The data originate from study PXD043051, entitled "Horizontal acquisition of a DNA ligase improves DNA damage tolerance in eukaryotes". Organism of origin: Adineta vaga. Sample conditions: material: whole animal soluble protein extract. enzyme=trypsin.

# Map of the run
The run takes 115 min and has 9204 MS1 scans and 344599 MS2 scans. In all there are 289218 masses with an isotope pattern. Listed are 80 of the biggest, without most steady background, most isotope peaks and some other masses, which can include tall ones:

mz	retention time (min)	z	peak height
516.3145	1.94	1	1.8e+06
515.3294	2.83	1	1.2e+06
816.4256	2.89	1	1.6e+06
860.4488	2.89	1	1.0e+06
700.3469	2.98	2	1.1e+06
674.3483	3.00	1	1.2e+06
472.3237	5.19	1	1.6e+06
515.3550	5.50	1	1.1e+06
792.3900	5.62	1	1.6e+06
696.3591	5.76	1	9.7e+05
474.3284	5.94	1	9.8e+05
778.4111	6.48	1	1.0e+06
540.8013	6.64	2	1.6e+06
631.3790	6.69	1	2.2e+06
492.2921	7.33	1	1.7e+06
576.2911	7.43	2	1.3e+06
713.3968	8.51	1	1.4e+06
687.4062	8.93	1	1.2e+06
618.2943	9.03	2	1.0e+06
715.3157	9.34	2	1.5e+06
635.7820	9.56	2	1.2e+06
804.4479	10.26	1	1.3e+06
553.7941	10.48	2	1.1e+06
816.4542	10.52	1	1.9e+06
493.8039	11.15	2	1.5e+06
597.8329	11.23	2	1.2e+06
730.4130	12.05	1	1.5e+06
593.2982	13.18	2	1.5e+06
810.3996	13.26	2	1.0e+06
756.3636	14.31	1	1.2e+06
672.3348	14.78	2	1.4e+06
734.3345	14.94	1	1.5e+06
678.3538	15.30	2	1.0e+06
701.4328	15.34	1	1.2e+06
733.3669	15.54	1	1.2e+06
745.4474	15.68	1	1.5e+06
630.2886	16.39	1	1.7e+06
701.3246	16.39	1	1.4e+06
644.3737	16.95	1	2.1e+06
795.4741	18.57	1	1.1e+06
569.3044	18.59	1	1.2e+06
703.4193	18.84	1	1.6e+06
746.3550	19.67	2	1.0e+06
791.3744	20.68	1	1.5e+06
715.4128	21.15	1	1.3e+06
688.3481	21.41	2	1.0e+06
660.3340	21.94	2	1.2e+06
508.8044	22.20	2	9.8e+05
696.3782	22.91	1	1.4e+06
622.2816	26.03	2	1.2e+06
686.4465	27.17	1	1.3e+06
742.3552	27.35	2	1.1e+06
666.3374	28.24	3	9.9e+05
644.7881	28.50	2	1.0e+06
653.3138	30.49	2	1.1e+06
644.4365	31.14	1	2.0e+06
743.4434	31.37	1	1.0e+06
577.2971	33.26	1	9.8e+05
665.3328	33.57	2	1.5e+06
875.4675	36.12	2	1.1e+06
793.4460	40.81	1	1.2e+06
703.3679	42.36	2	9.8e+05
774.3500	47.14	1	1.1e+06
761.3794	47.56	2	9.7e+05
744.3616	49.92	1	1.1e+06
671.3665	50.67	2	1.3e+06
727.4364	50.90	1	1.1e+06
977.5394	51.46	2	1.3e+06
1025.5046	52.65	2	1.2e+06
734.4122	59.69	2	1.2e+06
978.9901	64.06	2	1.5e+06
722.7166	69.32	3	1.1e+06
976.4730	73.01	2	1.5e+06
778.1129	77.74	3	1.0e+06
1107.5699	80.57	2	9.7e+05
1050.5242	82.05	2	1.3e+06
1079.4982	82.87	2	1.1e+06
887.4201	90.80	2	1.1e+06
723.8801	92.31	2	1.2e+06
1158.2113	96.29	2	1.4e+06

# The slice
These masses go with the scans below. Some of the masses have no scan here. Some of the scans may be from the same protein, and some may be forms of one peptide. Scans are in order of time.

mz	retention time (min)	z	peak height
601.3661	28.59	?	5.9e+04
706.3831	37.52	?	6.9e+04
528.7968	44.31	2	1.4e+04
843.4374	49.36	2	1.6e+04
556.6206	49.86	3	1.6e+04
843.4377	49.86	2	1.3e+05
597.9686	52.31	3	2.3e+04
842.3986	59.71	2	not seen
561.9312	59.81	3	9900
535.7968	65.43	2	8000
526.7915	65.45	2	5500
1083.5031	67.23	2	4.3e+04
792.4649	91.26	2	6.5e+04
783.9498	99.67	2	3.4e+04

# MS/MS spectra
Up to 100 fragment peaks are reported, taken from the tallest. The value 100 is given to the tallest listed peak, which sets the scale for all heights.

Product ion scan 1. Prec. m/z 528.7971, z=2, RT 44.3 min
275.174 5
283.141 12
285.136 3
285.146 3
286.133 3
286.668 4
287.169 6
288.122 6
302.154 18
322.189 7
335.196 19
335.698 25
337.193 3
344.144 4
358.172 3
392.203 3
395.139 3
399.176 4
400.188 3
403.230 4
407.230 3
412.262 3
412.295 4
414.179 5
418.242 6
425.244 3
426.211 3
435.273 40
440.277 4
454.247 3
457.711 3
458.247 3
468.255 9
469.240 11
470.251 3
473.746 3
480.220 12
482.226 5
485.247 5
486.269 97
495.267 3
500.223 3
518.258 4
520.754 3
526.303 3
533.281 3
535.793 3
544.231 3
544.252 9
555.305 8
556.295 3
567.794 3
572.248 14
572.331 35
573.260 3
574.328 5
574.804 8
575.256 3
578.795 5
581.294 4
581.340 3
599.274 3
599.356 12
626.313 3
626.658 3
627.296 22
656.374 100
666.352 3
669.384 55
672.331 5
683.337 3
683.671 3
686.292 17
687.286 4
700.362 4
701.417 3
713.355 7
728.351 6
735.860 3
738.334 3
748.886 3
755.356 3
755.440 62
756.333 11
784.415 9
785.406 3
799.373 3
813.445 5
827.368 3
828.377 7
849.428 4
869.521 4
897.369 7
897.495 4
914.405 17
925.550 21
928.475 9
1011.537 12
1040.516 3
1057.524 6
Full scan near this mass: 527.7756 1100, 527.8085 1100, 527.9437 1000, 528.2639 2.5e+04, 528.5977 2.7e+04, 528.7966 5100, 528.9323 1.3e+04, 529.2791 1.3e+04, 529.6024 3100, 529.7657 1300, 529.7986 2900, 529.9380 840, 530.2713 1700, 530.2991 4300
Call: MGIVGLPNAGK (0.99)
Matched peaks: 275.17 [y3]; 283.14 [internal-PNA]; 302.15 [b3]; 458.25 [b5]; 469.24 [y5-17]; 486.27 [y5]; 599.36 [y6]; 656.37 [y7]; 755.44 [y8]; 925.55 [y10]
Probable second peptide in the scan: SAEFHNIDPHLFR, 3+, precursor 528.26. Ions: 288.12 [b3]; 322.19 [y2]; 435.27 [y3]; 572.25 [b5]; 572.33 [y4]; 669.38 [y5]; 686.29 [b6]; 784.42 [y6]; 799.37 [b7]; 897.50 [y7]; 914.41 [b8]; 1011.54 [y8]

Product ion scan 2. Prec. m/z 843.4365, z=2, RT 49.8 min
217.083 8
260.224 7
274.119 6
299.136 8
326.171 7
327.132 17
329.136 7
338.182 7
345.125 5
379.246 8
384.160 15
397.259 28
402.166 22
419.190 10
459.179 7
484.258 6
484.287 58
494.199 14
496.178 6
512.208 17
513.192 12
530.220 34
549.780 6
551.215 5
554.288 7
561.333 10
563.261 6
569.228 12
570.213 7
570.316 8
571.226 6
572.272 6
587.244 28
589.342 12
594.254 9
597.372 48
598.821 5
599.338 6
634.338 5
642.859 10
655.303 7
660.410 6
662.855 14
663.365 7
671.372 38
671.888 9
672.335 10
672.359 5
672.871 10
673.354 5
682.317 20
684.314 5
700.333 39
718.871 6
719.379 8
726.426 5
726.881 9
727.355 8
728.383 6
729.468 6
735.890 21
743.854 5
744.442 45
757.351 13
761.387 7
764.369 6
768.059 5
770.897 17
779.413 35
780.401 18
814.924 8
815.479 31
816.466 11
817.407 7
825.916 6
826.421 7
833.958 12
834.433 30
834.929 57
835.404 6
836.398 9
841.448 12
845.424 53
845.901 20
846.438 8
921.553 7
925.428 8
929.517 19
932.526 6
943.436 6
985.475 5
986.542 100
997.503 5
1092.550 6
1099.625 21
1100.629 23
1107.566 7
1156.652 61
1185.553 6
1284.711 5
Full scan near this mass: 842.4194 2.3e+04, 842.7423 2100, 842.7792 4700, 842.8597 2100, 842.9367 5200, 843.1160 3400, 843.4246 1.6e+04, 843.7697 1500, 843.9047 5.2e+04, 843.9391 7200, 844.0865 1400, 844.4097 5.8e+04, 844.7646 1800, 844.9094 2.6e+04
Call: GASEGQGLGNAFLSHIK (0.99)
Matched peaks: 217.08 [internal-SE]; 327.13 [b4-18]; 338.18 [internal-LSH]; 379.25 [y3-18]; 397.26 [y3]; 402.17 [b5]; 484.29 [y4]; 512.21 [b6-18]; 513.19 [b6-17]; 530.22 [b6]; 569.23 [b7-18]; 570.21 [b7-17]; 570.32 [y11-17^2]; 587.24 [b7]; 597.37 [y5]; 634.34 [y12-17^2]; 642.86 [y12^2]; 662.86 [y13-17^2]; 671.37 [y13^2]; 672.34 [a8]; 682.32 [b8-18]; 700.33 [b8]; 726.43 [y6-18]; 726.88 [y14-18^2]; 735.89 [y14^2]; 744.44 [y6]; 757.35 [b9]; 761.39 [b16-18^2]; 770.90 [y15-17^2]; 779.41 [y15^2]; 814.92 [y16^2]; 815.48 [y7]; 834.43 [prec-18^2]; 834.93 [prec-17^2]; 929.52 [y8]; 986.54 [y9]; 1099.63 [y10]; 1100.63 [y10 13C]; 1156.65 [y11]; 1185.55 [b13-17]; 1284.71 [y12]

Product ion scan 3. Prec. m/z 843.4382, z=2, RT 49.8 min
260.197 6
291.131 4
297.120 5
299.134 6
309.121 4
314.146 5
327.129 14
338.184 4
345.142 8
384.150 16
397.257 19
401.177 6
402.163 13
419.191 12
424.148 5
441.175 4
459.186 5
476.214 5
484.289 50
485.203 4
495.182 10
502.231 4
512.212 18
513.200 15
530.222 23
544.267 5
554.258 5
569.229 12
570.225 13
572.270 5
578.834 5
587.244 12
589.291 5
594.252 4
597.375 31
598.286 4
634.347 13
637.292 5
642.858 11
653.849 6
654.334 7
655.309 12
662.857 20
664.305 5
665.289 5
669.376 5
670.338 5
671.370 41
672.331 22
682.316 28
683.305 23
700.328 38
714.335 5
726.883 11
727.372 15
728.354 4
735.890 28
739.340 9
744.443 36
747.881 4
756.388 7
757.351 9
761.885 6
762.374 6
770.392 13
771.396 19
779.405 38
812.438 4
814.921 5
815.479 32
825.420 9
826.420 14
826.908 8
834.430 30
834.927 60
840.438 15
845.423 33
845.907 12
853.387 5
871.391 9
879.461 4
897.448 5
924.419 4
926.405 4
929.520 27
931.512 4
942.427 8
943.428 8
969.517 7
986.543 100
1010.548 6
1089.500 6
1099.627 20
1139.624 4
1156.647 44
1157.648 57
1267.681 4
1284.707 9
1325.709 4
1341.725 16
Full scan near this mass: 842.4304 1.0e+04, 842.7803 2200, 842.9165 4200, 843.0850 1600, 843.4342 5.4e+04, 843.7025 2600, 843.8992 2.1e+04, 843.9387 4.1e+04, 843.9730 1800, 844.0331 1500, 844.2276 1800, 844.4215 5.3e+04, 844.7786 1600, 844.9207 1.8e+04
The same precursor as scan 2 and at about the same time. Recurring here: scan 2's y10, y11, y12, y12^2, y13^2, y14^2, y15^2 and y16^2.
Call: GASEGQGLGNAFLSHIK (0.99)
Matched peaks: 260.20 [y2]; 327.13 [b4-18]; 338.18 [internal-LSH]; 345.14 [b4]; 384.15 [b5-18]; 397.26 [y3]; 402.16 [b5]; 484.29 [y4]; 512.21 [b6-18]; 513.20 [b6-17]; 530.22 [b6]; 569.23 [b7-18]; 578.83 [y11^2]; 587.24 [b7]; 597.38 [y5]; 634.35 [y12-17^2]; 642.86 [y12^2]; 662.86 [y13-17^2]; 671.37 [y13^2]; 672.33 [a8]; 682.32 [b8-18]; 683.31 [b8-17]; 700.33 [b8]; 726.88 [y14-18^2]; 727.37 [y14-17^2]; 735.89 [y14^2]; 739.34 [b9-18]; 744.44 [y6]; 757.35 [b9]; 770.39 [b16^2]; 779.41 [y15^2]; 814.92 [y16^2]; 815.48 [y7]; 834.43 [prec-18^2]; 834.93 [prec-17^2]; 853.39 [b10-18]; 871.39 [b10]; 924.42 [b11-18]; 929.52 [y8]; 942.43 [b11]; 943.43 [b11 13C]; 969.52 [y9-17]; 986.54 [y9]; 1089.50 [b12]; 1099.63 [y10]; 1139.62 [y11-17]; 1156.65 [y11]; 1157.65 [y11 13C]; 1267.68 [y12-17]; 1284.71 [y12]; 1341.73 [y13]

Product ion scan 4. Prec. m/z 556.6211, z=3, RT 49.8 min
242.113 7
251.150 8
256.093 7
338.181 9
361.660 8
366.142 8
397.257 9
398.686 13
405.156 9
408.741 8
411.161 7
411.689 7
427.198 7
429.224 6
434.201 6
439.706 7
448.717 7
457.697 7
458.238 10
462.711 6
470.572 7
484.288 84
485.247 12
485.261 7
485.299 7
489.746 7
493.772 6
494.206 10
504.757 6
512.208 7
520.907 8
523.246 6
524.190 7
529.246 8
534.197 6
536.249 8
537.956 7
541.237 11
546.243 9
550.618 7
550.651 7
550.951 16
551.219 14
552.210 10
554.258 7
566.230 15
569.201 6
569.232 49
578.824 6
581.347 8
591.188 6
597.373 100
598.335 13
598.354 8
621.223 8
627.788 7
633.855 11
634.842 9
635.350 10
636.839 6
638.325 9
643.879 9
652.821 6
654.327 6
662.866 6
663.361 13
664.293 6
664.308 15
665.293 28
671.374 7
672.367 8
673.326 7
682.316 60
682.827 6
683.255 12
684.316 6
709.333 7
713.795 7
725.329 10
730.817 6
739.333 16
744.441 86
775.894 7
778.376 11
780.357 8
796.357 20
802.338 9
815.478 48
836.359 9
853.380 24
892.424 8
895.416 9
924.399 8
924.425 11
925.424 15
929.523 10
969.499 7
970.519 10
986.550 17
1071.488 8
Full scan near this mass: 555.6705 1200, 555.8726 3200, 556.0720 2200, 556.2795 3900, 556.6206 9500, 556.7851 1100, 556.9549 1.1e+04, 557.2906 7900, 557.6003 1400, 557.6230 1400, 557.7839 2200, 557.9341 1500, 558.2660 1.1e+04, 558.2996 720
Compared with scan 2, this peptide measures about 18.02 Da lighter. Shared peaks include that scan's y3, y4, y5, y6, y7, y8, y9 and y13^2. Moved by the same mass: that scan's b6 to 512.21, b7 to 569.23, b8 to 682.32, b9 to 739.33.
Call: GAS(-h2o)EGQGLGNAFLSHIK (0.50) or GASE(-h2o)GQGLGNAFLSHIK (0.35)
Positional isomers that this scan does not fully resolve.
Matched peaks for the leading candidate: 251.15 [internal-HI]; 256.09 [internal-S(-h2o)EG]; 338.18 [internal-LSH]; 366.14 [b5-18]; 397.26 [y3]; 484.29 [y4]; 485.26 [y9-17^2]; 493.77 [y9^2]; 512.21 [b6]; 541.24 [a7]; 550.62 [prec-18^3]; 550.95 [prec-17^3]; 551.22 [b7-18]; 552.21 [b7-17]; 569.23 [b7]; 578.82 [y11^2]; 597.37 [y5]; 633.86 [y12-18^2]; 664.31 [b8-18]; 665.29 [b8-17]; 671.37 [y13^2]; 682.32 [b8]; 739.33 [b9]; 744.44 [y6]; 815.48 [y7]; 836.36 [b10-17]; 853.38 [b10]; 924.43 [b11]; 929.52 [y8]; 986.55 [y9]; 1071.49 [b12]

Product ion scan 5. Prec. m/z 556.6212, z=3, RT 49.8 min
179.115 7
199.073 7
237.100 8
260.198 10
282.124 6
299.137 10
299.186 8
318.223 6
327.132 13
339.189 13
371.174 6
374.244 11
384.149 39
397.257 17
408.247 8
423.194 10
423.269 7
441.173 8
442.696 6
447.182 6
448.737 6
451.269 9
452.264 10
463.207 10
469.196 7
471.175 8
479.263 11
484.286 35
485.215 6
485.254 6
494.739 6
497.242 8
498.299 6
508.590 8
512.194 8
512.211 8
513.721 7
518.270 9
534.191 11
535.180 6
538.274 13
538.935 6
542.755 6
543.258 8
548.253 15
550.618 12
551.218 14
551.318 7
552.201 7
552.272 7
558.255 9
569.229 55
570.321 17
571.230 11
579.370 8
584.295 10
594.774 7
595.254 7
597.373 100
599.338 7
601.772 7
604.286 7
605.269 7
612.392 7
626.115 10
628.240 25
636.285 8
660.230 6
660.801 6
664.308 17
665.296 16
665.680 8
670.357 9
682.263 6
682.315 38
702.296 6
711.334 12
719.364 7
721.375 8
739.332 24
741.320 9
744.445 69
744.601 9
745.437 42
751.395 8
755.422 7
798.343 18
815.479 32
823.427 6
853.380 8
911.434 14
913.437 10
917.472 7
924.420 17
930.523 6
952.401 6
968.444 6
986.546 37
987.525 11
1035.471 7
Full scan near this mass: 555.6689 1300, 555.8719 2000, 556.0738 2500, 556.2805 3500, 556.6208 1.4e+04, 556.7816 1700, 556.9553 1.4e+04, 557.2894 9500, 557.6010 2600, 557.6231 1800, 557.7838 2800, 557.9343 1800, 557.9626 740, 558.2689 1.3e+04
Call: GAS(-h2o)EGQGLGNAFLSHIK (0.50) or GASE(-h2o)GQGLGNAFLSHIK (0.35) or anything else (0.15)
Positional isomers that this scan does not fully resolve.
Matched peaks for the leading candidate: 199.07 [internal-S(-h2o)E]; 260.20 [y2]; 299.14 [a4]; 299.19 [y5^2]; 327.13 [b4]; 384.15 [b5]; 397.26 [y3]; 408.25 [y7^2]; 451.27 [internal-LSHI]; 484.29 [y4]; 485.25 [y9-17^2]; 512.21 [b6]; 550.62 [prec-18^3]; 551.22 [b7-18]; 552.20 [b7-17]; 569.23 [b7]; 570.32 [y11-17^2]; 579.37 [y5-18]; 597.37 [y5]; 664.31 [b8-18]; 665.30 [b8-17]; 682.32 [b8]; 739.33 [b9]; 744.45 [y6]; 815.48 [y7]; 853.38 [b10]; 924.42 [b11]; 986.55 [y9]

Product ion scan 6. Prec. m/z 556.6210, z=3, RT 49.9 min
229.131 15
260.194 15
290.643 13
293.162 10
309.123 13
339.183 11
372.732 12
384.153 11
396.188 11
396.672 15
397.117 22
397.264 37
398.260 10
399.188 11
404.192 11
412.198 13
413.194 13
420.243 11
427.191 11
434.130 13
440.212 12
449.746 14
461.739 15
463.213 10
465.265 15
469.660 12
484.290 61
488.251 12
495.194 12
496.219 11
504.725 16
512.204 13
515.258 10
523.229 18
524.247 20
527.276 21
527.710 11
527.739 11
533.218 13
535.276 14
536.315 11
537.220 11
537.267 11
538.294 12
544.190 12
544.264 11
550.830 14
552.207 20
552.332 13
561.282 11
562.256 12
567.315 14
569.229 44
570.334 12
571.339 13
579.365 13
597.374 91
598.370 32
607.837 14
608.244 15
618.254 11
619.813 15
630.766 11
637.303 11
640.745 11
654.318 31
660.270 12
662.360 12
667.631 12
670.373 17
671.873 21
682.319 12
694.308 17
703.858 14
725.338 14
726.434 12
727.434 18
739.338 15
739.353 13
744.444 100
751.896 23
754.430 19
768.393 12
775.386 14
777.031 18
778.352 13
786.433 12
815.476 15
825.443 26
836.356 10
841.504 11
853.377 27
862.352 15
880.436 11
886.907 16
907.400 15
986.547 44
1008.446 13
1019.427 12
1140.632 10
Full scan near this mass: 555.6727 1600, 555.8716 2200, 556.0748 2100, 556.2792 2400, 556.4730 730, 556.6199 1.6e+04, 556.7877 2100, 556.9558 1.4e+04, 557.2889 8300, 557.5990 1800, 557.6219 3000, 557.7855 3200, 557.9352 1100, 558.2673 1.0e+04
Call: GAS(-h2o)EGQGLGNAFLSHIK (0.45) or GASE(-h2o)GQGLGNAFLSHIK (0.30) or anything else (0.25)
Positional isomers that this scan does not fully resolve.
Matched peaks for the leading candidate: 260.19 [y2]; 309.12 [b4-18]; 384.15 [b5]; 465.27 [y8^2]; 484.29 [y4]; 512.20 [b6]; 552.21 [b7-17]; 569.23 [b7]; 579.37 [y5-18]; 597.37 [y5]; 654.32 [a8]; 662.36 [y13-18^2]; 682.32 [b8]; 726.43 [y6-18]; 739.34 [b9]; 744.44 [y6]; 815.48 [y7]; 836.36 [b10-17]; 853.38 [b10]; 907.40 [b11-17]; 986.55 [y9]

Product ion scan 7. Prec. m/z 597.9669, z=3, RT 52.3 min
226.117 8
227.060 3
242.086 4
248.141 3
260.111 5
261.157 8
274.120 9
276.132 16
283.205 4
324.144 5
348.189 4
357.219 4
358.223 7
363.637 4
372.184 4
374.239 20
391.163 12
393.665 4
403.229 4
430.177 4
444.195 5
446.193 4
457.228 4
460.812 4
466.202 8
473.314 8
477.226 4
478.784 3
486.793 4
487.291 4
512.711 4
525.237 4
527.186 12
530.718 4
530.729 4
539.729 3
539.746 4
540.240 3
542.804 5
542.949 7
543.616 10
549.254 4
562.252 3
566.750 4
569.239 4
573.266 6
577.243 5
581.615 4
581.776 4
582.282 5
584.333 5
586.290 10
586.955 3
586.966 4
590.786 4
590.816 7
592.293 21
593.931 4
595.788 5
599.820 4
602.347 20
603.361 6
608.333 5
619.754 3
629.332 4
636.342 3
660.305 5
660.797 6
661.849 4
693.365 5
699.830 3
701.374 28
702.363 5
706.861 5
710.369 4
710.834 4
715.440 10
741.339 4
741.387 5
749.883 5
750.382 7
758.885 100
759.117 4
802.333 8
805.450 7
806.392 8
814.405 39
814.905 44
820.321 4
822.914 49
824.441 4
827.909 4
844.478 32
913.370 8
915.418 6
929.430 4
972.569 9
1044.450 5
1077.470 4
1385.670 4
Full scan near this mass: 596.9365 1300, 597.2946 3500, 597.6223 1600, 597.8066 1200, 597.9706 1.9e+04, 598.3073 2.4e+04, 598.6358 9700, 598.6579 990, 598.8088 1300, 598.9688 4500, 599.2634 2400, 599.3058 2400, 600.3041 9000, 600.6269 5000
Call: unidentified

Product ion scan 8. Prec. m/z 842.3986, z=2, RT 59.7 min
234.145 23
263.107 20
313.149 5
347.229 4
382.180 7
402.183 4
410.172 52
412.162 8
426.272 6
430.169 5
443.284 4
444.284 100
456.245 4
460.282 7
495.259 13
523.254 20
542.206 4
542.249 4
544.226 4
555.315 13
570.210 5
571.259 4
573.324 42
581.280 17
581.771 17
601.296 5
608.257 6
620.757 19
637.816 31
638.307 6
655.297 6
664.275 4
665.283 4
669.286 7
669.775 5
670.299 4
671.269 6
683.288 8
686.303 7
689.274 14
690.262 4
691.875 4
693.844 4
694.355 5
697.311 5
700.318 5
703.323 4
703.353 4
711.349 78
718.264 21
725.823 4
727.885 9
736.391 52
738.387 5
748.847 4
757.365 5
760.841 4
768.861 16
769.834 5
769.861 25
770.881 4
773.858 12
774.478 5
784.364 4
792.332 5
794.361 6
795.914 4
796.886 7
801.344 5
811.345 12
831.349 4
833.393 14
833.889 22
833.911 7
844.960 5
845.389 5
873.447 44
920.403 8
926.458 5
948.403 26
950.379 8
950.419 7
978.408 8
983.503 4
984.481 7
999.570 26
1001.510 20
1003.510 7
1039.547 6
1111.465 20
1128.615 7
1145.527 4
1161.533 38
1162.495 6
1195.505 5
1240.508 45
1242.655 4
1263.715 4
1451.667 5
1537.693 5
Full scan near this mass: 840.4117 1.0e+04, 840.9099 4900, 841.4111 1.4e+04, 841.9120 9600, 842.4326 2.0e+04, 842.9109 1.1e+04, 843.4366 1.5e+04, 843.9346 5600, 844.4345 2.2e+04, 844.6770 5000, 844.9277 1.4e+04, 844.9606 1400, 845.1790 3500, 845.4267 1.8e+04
Call: FDFLC(cam)QHYEPLSK (0.99)
Matched peaks: 234.15 [y2]; 263.11 [b2]; 347.23 [y3]; 382.18 [a3]; 402.18 [internal-LC(cam)Q]; 410.17 [b3]; 412.16 [internal-HYE-18]; 426.27 [y4-18]; 430.17 [internal-HYE]; 444.28 [y4]; 495.26 [a4]; 523.25 [b4]; 555.32 [y5-18]; 573.32 [y5]; 581.28 [y9^2]; 620.76 [b9^2]; 637.82 [y10^2]; 665.28 [b5-18]; 669.29 [b10^2]; 683.29 [b5]; 711.35 [y11^2]; 725.82 [b11^2]; 736.39 [y6]; 760.84 [b12-17^2]; 768.86 [y12^2]; 811.35 [b6]; 833.39 [prec-18^2]; 833.89 [prec-17^2]; 873.45 [y7]; 948.40 [b7]; 983.50 [y8-18]; 984.48 [y8-17]; 1001.51 [y8]; 1111.47 [b8]; 1161.53 [y9]; 1240.51 [b9]; 1537.69 [b12]

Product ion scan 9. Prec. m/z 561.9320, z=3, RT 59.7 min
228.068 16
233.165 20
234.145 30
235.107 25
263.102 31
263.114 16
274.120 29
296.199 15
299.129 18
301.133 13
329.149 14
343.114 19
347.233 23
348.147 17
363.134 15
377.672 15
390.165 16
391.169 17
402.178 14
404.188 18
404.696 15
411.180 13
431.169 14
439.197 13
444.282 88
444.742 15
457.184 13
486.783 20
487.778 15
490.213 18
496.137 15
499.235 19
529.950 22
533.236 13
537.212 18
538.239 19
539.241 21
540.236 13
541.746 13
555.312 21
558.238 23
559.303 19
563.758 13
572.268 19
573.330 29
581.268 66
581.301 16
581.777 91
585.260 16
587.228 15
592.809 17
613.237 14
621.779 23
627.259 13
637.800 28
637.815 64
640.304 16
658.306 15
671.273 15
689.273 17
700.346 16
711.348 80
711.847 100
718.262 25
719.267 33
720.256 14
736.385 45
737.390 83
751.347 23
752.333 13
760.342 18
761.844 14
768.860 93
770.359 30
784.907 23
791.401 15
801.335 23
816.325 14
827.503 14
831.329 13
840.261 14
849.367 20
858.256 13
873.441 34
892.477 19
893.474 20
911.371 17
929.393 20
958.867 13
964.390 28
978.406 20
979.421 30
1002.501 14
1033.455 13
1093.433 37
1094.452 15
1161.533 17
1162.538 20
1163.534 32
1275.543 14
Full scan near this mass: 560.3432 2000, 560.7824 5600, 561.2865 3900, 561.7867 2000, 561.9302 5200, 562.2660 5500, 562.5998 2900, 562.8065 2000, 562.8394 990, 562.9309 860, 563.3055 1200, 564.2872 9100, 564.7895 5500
The same neutral mass as scan 8, in a different charge state and at about the same time. The peaks in common include that scan's y5, y6, y7, y9, y9^2, y10^2, y11^2 and y12^2.
Call: FDFLC(cam)QHYEPLSK (0.99)
Matched peaks: 234.15 [y2]; 235.11 [a2]; 263.10 [b2]; 347.23 [y3]; 390.17 [internal-YEP]; 402.18 [internal-LC(cam)Q]; 444.28 [y4]; 539.24 [internal-LC(cam)QH]; 555.31 [y5-18]; 572.27 [y9-18^2]; 573.33 [y5]; 581.27 [y9^2]; 637.82 [y10^2]; 711.35 [y11^2]; 711.85 [y11^2 13C]; 736.39 [y6]; 760.34 [b12-18^2]; 768.86 [y12^2]; 873.44 [y7]; 1094.45 [b8-17]; 1161.53 [y9]; 1162.54 [y9 13C]

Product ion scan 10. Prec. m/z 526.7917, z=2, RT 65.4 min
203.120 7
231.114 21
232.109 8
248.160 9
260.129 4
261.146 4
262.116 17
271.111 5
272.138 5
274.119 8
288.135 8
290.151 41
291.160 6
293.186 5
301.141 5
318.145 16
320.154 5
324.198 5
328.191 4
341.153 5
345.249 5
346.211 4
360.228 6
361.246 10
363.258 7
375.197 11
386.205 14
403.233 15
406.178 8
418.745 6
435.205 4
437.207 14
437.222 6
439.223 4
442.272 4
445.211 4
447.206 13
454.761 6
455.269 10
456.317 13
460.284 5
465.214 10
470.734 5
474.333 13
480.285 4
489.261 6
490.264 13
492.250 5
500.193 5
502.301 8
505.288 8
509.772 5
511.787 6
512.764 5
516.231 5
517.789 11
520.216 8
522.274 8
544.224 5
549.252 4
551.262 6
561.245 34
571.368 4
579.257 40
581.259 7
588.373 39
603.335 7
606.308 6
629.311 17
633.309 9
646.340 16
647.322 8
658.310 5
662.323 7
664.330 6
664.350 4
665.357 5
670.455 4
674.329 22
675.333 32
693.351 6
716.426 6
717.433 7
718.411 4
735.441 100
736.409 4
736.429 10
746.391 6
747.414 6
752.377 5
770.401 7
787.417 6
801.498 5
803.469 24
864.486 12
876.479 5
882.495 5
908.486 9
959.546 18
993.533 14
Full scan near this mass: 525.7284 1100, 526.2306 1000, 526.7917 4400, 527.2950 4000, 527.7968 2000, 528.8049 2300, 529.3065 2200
Call: ST(-h2o)FFNILTK (0.50) or S(-h2o)TFFNILTK (0.35) or anything else (0.15)
Positional isomers that this scan does not fully resolve.
Matched peaks for the leading candidate: 248.16 [y2]; 290.15 [a3]; 318.15 [b3]; 361.25 [y3]; 437.22 [a4]; 447.21 [b4-18]; 456.32 [y4-18]; 465.21 [b4]; 474.33 [y4]; 517.79 [prec-18^2]; 522.27 [internal-FFNI]; 551.26 [a5]; 561.25 [b5-18]; 579.26 [b5]; 588.37 [y5]; 674.33 [b6-18]; 717.43 [y6-18]; 718.41 [y6-17]; 735.44 [y6]; 787.42 [b7-18]

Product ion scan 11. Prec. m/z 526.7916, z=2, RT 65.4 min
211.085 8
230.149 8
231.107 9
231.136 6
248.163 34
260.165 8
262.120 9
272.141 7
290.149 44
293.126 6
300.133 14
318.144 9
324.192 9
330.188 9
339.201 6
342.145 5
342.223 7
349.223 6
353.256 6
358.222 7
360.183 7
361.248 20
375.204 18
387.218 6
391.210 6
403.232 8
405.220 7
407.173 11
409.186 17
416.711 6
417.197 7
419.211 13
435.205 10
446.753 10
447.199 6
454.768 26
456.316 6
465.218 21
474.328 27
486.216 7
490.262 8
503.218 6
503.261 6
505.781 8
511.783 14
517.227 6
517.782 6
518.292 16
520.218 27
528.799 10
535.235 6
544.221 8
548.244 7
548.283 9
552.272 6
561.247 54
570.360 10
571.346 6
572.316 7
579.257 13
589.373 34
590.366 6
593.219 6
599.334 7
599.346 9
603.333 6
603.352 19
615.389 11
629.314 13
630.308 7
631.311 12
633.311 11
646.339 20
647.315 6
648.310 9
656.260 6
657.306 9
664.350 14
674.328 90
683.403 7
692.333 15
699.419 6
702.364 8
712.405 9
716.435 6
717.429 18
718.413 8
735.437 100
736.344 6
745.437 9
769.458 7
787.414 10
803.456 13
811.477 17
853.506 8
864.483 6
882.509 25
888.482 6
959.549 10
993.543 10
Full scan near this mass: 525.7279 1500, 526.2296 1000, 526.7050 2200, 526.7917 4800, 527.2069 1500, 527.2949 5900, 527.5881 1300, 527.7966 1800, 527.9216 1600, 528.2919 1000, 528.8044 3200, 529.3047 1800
Call: ST(-h2o)FFNILTK (0.50) or S(-h2o)TFFNILTK (0.40)
Positional isomers that this scan does not fully resolve.
Matched peaks for the leading candidate: 230.15 [y2-18]; 231.14 [y2-17]; 248.16 [y2]; 262.12 [internal-FN]; 290.15 [a3]; 300.13 [b3-18]; 318.14 [b3]; 361.25 [y3]; 375.20 [internal-FNI]; 409.19 [internal-FFN]; 447.20 [b4-18]; 456.32 [y4-18]; 465.22 [b4]; 474.33 [y4]; 517.78 [prec-18^2]; 561.25 [b5-18]; 570.36 [y5-18]; 571.35 [y5-17]; 579.26 [b5]; 664.35 [a6]; 674.33 [b6-18]; 692.33 [b6]; 717.43 [y6-18]; 718.41 [y6-17]; 735.44 [y6]; 787.41 [b7-18]; 864.48 [y7-18]; 882.51 [y7]

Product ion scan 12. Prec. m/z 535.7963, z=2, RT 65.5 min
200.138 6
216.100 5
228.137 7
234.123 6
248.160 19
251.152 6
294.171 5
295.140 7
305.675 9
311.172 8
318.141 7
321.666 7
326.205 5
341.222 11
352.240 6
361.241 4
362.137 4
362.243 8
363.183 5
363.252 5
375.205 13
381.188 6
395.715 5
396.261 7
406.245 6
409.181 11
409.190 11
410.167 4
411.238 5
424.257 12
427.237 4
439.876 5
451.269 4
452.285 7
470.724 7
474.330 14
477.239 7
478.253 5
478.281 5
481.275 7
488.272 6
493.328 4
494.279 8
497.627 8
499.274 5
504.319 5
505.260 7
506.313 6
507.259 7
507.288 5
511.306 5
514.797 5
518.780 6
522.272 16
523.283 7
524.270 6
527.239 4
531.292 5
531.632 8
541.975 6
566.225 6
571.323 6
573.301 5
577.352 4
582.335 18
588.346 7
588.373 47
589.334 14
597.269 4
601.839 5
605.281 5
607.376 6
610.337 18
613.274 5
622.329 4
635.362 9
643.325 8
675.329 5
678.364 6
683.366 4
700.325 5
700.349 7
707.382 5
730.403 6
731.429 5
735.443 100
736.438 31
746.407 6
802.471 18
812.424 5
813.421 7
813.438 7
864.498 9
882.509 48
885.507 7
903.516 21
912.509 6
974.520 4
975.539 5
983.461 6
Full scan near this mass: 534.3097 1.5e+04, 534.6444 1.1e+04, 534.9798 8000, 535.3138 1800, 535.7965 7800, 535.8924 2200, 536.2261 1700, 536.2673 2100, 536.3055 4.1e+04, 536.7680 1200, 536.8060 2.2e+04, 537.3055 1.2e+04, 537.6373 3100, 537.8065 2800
Call: STFFNILTK (0.99)
Matched peaks: 248.16 [y2]; 318.14 [b3-18]; 361.24 [y3]; 375.21 [internal-FNI]; 409.19 [internal-FFN]; 474.33 [y4]; 522.27 [internal-FFNI]; 588.37 [y5]; 597.27 [b5]; 735.44 [y6]; 864.50 [y7-18]; 882.51 [y7]

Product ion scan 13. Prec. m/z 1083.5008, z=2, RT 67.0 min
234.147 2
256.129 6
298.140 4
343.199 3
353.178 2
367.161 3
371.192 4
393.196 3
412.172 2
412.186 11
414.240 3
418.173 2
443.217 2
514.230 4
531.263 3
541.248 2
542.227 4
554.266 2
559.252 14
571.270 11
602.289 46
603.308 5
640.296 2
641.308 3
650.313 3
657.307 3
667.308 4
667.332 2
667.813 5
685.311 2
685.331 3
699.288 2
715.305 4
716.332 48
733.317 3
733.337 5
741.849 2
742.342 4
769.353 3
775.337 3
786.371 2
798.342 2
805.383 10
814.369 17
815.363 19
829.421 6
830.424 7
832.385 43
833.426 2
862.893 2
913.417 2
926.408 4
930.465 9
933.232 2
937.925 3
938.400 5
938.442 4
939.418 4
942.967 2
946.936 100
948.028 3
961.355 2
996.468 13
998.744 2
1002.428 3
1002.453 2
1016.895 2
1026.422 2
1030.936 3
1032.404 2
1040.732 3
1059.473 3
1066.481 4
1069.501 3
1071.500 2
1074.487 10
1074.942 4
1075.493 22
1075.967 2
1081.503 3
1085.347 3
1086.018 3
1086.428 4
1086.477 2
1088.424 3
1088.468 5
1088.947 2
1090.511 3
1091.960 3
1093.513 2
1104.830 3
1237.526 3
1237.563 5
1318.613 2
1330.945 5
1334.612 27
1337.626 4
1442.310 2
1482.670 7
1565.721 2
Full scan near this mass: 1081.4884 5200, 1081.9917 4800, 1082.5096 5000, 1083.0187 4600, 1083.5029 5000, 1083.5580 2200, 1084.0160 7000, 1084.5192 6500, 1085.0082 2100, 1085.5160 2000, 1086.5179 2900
Call: SSVPAENFPFC(cam)TINPNESR (0.99)
Matched peaks: 256.13 [b3-18]; 298.14 [internal-PAE]; 343.20 [a4]; 353.18 [b4-18]; 371.19 [b4]; 412.19 [internal-PAEN]; 559.25 [internal-PAENF]; 571.27 [b6]; 602.29 [y5]; 667.31 [b7-18]; 667.81 [y11^2]; 685.31 [b7]; 716.33 [y6]; 733.34 [internal-PFC(cam)TIN]; 814.37 [b8-18]; 815.36 [b8-17]; 829.42 [y7]; 832.39 [b8]; 862.89 [y14^2]; 930.47 [y8]; 937.93 [y16-18^2]; 946.94 [y16^2]; 996.47 [y17^2]; 1059.47 [b10-17]; 1074.49 [prec-18^2]; 1237.56 [y10]; 1334.61 [y11]

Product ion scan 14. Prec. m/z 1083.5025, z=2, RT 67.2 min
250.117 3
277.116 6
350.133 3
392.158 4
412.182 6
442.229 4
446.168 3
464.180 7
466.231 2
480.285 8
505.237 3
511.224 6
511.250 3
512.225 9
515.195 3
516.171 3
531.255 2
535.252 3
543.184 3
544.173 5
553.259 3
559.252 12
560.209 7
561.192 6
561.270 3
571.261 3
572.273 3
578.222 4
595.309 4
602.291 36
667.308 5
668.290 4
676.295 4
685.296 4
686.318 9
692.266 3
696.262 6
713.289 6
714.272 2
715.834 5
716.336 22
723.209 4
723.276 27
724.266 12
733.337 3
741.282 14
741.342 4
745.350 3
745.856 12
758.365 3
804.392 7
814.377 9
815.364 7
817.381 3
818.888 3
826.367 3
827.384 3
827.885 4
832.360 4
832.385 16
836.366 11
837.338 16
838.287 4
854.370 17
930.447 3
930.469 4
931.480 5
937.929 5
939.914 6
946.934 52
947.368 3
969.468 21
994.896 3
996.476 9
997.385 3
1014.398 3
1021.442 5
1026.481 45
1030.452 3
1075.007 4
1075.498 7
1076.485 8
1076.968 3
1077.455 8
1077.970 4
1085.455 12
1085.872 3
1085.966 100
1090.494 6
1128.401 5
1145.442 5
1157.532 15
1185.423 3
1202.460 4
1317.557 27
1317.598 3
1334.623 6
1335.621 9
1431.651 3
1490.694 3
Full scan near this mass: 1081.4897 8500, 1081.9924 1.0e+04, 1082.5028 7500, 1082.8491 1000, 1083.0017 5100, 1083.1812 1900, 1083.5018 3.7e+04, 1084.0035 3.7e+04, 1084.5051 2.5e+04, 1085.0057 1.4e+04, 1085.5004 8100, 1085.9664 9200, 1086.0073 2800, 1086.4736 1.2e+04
The same precursor as scan 13 and at about the same time. Shared peaks include that scan's b6, b8, y5, y6, y8, y11, y16^2 and y17^2.
Call: SSVPAENFPFC(cam)TINPNESR (0.99)
Matched peaks: 412.18 [internal-PAEN]; 442.23 [b5]; 505.24 [y4]; 553.26 [b6-18]; 559.25 [internal-PAENF]; 571.26 [b6]; 602.29 [y5]; 667.31 [b7-18]; 668.29 [b7-17]; 716.34 [y6]; 733.34 [internal-PFC(cam)TIN]; 741.34 [y12^2]; 804.39 [a8]; 814.38 [b8-18]; 815.36 [b8-17]; 832.39 [b8]; 854.37 [y14-17^2]; 930.47 [y8]; 937.93 [y16-18^2]; 946.93 [y16^2]; 996.48 [y17^2]; 1075.01 [prec-17^2]; 1076.49 [b10]; 1090.49 [y9]; 1317.60 [y11-17]; 1334.62 [y11]; 1335.62 [y11 13C]

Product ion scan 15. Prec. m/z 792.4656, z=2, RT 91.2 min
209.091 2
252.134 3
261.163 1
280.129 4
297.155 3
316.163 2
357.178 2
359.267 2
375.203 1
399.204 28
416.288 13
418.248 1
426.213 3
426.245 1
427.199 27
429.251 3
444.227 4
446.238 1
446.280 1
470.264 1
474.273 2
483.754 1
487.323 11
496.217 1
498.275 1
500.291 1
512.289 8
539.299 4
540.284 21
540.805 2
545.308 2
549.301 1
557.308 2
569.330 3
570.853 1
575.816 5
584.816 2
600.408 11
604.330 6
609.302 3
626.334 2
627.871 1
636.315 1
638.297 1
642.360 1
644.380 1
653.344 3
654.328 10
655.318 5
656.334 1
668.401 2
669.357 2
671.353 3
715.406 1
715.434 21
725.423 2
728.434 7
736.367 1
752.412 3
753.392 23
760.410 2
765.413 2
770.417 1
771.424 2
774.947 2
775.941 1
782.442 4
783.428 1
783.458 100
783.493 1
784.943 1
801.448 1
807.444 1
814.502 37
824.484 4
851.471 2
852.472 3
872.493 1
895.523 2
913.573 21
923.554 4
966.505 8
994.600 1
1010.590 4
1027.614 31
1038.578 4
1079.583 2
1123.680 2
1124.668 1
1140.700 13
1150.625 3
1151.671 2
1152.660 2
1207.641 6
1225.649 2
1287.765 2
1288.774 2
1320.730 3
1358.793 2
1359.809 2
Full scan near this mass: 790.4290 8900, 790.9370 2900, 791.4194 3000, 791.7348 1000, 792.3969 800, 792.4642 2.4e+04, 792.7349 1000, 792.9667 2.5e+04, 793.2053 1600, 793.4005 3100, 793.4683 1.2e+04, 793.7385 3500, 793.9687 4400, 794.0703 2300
Call: QPAFLNVVDIAGLVK (0.99)
Matched peaks: 209.09 [b2-17]; 280.13 [b3-17]; 297.16 [b3]; 316.16 [internal-PAF]; 357.18 [internal-DIAG]; 359.27 [y3]; 375.20 [internal-FLN]; 416.29 [y4]; 426.21 [b4-18]; 427.20 [b4-17]; 429.25 [internal-PAFL]; 444.23 [b4]; 446.24 [internal-AFLN]; 474.27 [internal-FLNV]; 487.32 [y5]; 539.30 [b5-18]; 540.28 [b5-17]; 557.31 [b5]; 570.85 [y11^2]; 600.41 [y6]; 642.36 [internal-PAFLNV]; 644.38 [y12^2]; 653.34 [b6-18]; 654.33 [b6-17]; 671.35 [b6]; 715.43 [y7]; 728.43 [y14^2]; 752.41 [b7-18]; 753.39 [b7-17]; 770.42 [b7]; 783.46 [prec-18^2]; 814.50 [y8]; 851.47 [b8-18]; 913.57 [y9]; 966.51 [b9-18]; 1010.59 [y10-17]; 1027.61 [y10]; 1079.58 [b10-18]; 1123.68 [y11-17]; 1140.70 [y11]; 1150.63 [b11-18]; 1207.64 [b12-18]; 1225.65 [b12]; 1287.77 [y12]; 1288.77 [y12 13C]; 1320.73 [b13-18]; 1358.79 [y13]

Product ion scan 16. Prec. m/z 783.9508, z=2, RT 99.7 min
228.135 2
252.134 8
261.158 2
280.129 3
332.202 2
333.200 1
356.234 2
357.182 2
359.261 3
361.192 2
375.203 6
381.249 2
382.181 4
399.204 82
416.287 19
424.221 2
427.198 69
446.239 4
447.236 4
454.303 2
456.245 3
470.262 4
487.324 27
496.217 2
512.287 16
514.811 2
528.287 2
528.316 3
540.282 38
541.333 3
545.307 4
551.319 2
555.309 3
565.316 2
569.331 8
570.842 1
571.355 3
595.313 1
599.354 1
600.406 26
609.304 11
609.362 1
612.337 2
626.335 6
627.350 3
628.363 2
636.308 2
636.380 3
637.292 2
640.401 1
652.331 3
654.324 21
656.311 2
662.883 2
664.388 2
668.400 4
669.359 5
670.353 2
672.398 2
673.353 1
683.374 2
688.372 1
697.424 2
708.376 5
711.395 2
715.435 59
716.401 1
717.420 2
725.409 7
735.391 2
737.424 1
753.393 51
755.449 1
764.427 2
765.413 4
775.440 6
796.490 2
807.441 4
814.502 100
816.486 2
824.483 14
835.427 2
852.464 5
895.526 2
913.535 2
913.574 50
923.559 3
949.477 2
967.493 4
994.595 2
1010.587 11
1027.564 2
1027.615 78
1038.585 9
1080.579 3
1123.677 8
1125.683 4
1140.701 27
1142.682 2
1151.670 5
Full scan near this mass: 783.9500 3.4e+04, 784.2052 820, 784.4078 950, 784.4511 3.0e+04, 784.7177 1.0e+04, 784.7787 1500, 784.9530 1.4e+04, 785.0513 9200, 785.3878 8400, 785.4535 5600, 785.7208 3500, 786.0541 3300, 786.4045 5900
Compared with scan 15, this peptide measures about 17.03 Da lighter. The peaks in common include that scan's y4, y5, y6, y7, y8, y9, y10 and y11. Moved by the same mass: scan 15's b3 to 280.13, b4 to 427.20, b5 to 540.28, b6 to 654.32, b7 to 753.39.
Call: (pyro)-QPAFLNVVDIAGLVK (0.99)
Matched peaks: 228.14 [internal-LN]; 252.13 [a3]; 261.16 [internal-FL]; 280.13 [b3]; 359.26 [y3]; 375.20 [internal-FLN]; 399.20 [a4]; 416.29 [y4]; 427.20 [b4]; 446.24 [internal-AFLN]; 487.32 [y5]; 512.29 [a5]; 540.28 [b5]; 600.41 [y6]; 636.31 [b6-18]; 637.29 [b6-17]; 654.32 [b6]; 697.42 [y7-18]; 715.44 [y7]; 735.39 [b7-18]; 753.39 [b7]; 775.44 [prec-17^2]; 796.49 [y8-18]; 814.50 [y8]; 835.43 [b8-17]; 852.46 [b8]; 913.57 [y9]; 949.48 [b9-18]; 967.49 [b9]; 1010.59 [y10-17]; 1027.62 [y10]; 1080.58 [b10]; 1123.68 [y11-17]; 1140.70 [y11]

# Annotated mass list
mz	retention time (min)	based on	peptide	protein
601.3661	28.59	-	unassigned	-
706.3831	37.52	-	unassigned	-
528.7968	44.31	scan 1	MGIVGLPNAGK	Obg-like ATPase 1 (A0A818WF81)
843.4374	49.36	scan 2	GASEGQGLGNAFLSHIK	Obg-like ATPase 1 (A0A818WF81)
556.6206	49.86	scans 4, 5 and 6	GAS(-h2o)EGQGLGNAFLSHIK (site uncertain)	Obg-like ATPase 1 (A0A818WF81)
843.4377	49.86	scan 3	GASEGQGLGNAFLSHIK	Obg-like ATPase 1 (A0A818WF81)
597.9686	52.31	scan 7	unassigned	-
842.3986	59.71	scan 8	FDFLC(cam)QHYEPLSK	Obg-like ATPase 1 (A0A818WF81)
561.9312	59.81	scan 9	FDFLC(cam)QHYEPLSK	Obg-like ATPase 1 (A0A818WF81)
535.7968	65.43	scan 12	STFFNILTK	Obg-like ATPase 1 (A0A818WF81)
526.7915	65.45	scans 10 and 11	ST(-h2o)FFNILTK (site uncertain)	Obg-like ATPase 1 (A0A818WF81)
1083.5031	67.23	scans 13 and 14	SSVPAENFPFC(cam)TINPNESR	Obg-like ATPase 1 (A0A818WF81)
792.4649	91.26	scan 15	QPAFLNVVDIAGLVK	Obg-like ATPase 1 (A0A818WF81)
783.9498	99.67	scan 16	(pyro)-QPAFLNVVDIAGLVK	Obg-like ATPase 1 (A0A818WF81)

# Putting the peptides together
- Scans 1, 2, 3, 4, 8, 9, 10, 11, 12, 13, 14, 15 and 16: 6 peptides of Obg-like ATPase 1 (IZO911_LOCUS39594, A0A818WF81, Adineta steineri). These scans cover residues 24-62 and 70-114 of its 396 residues. Scans 5 and 6 may belong here too.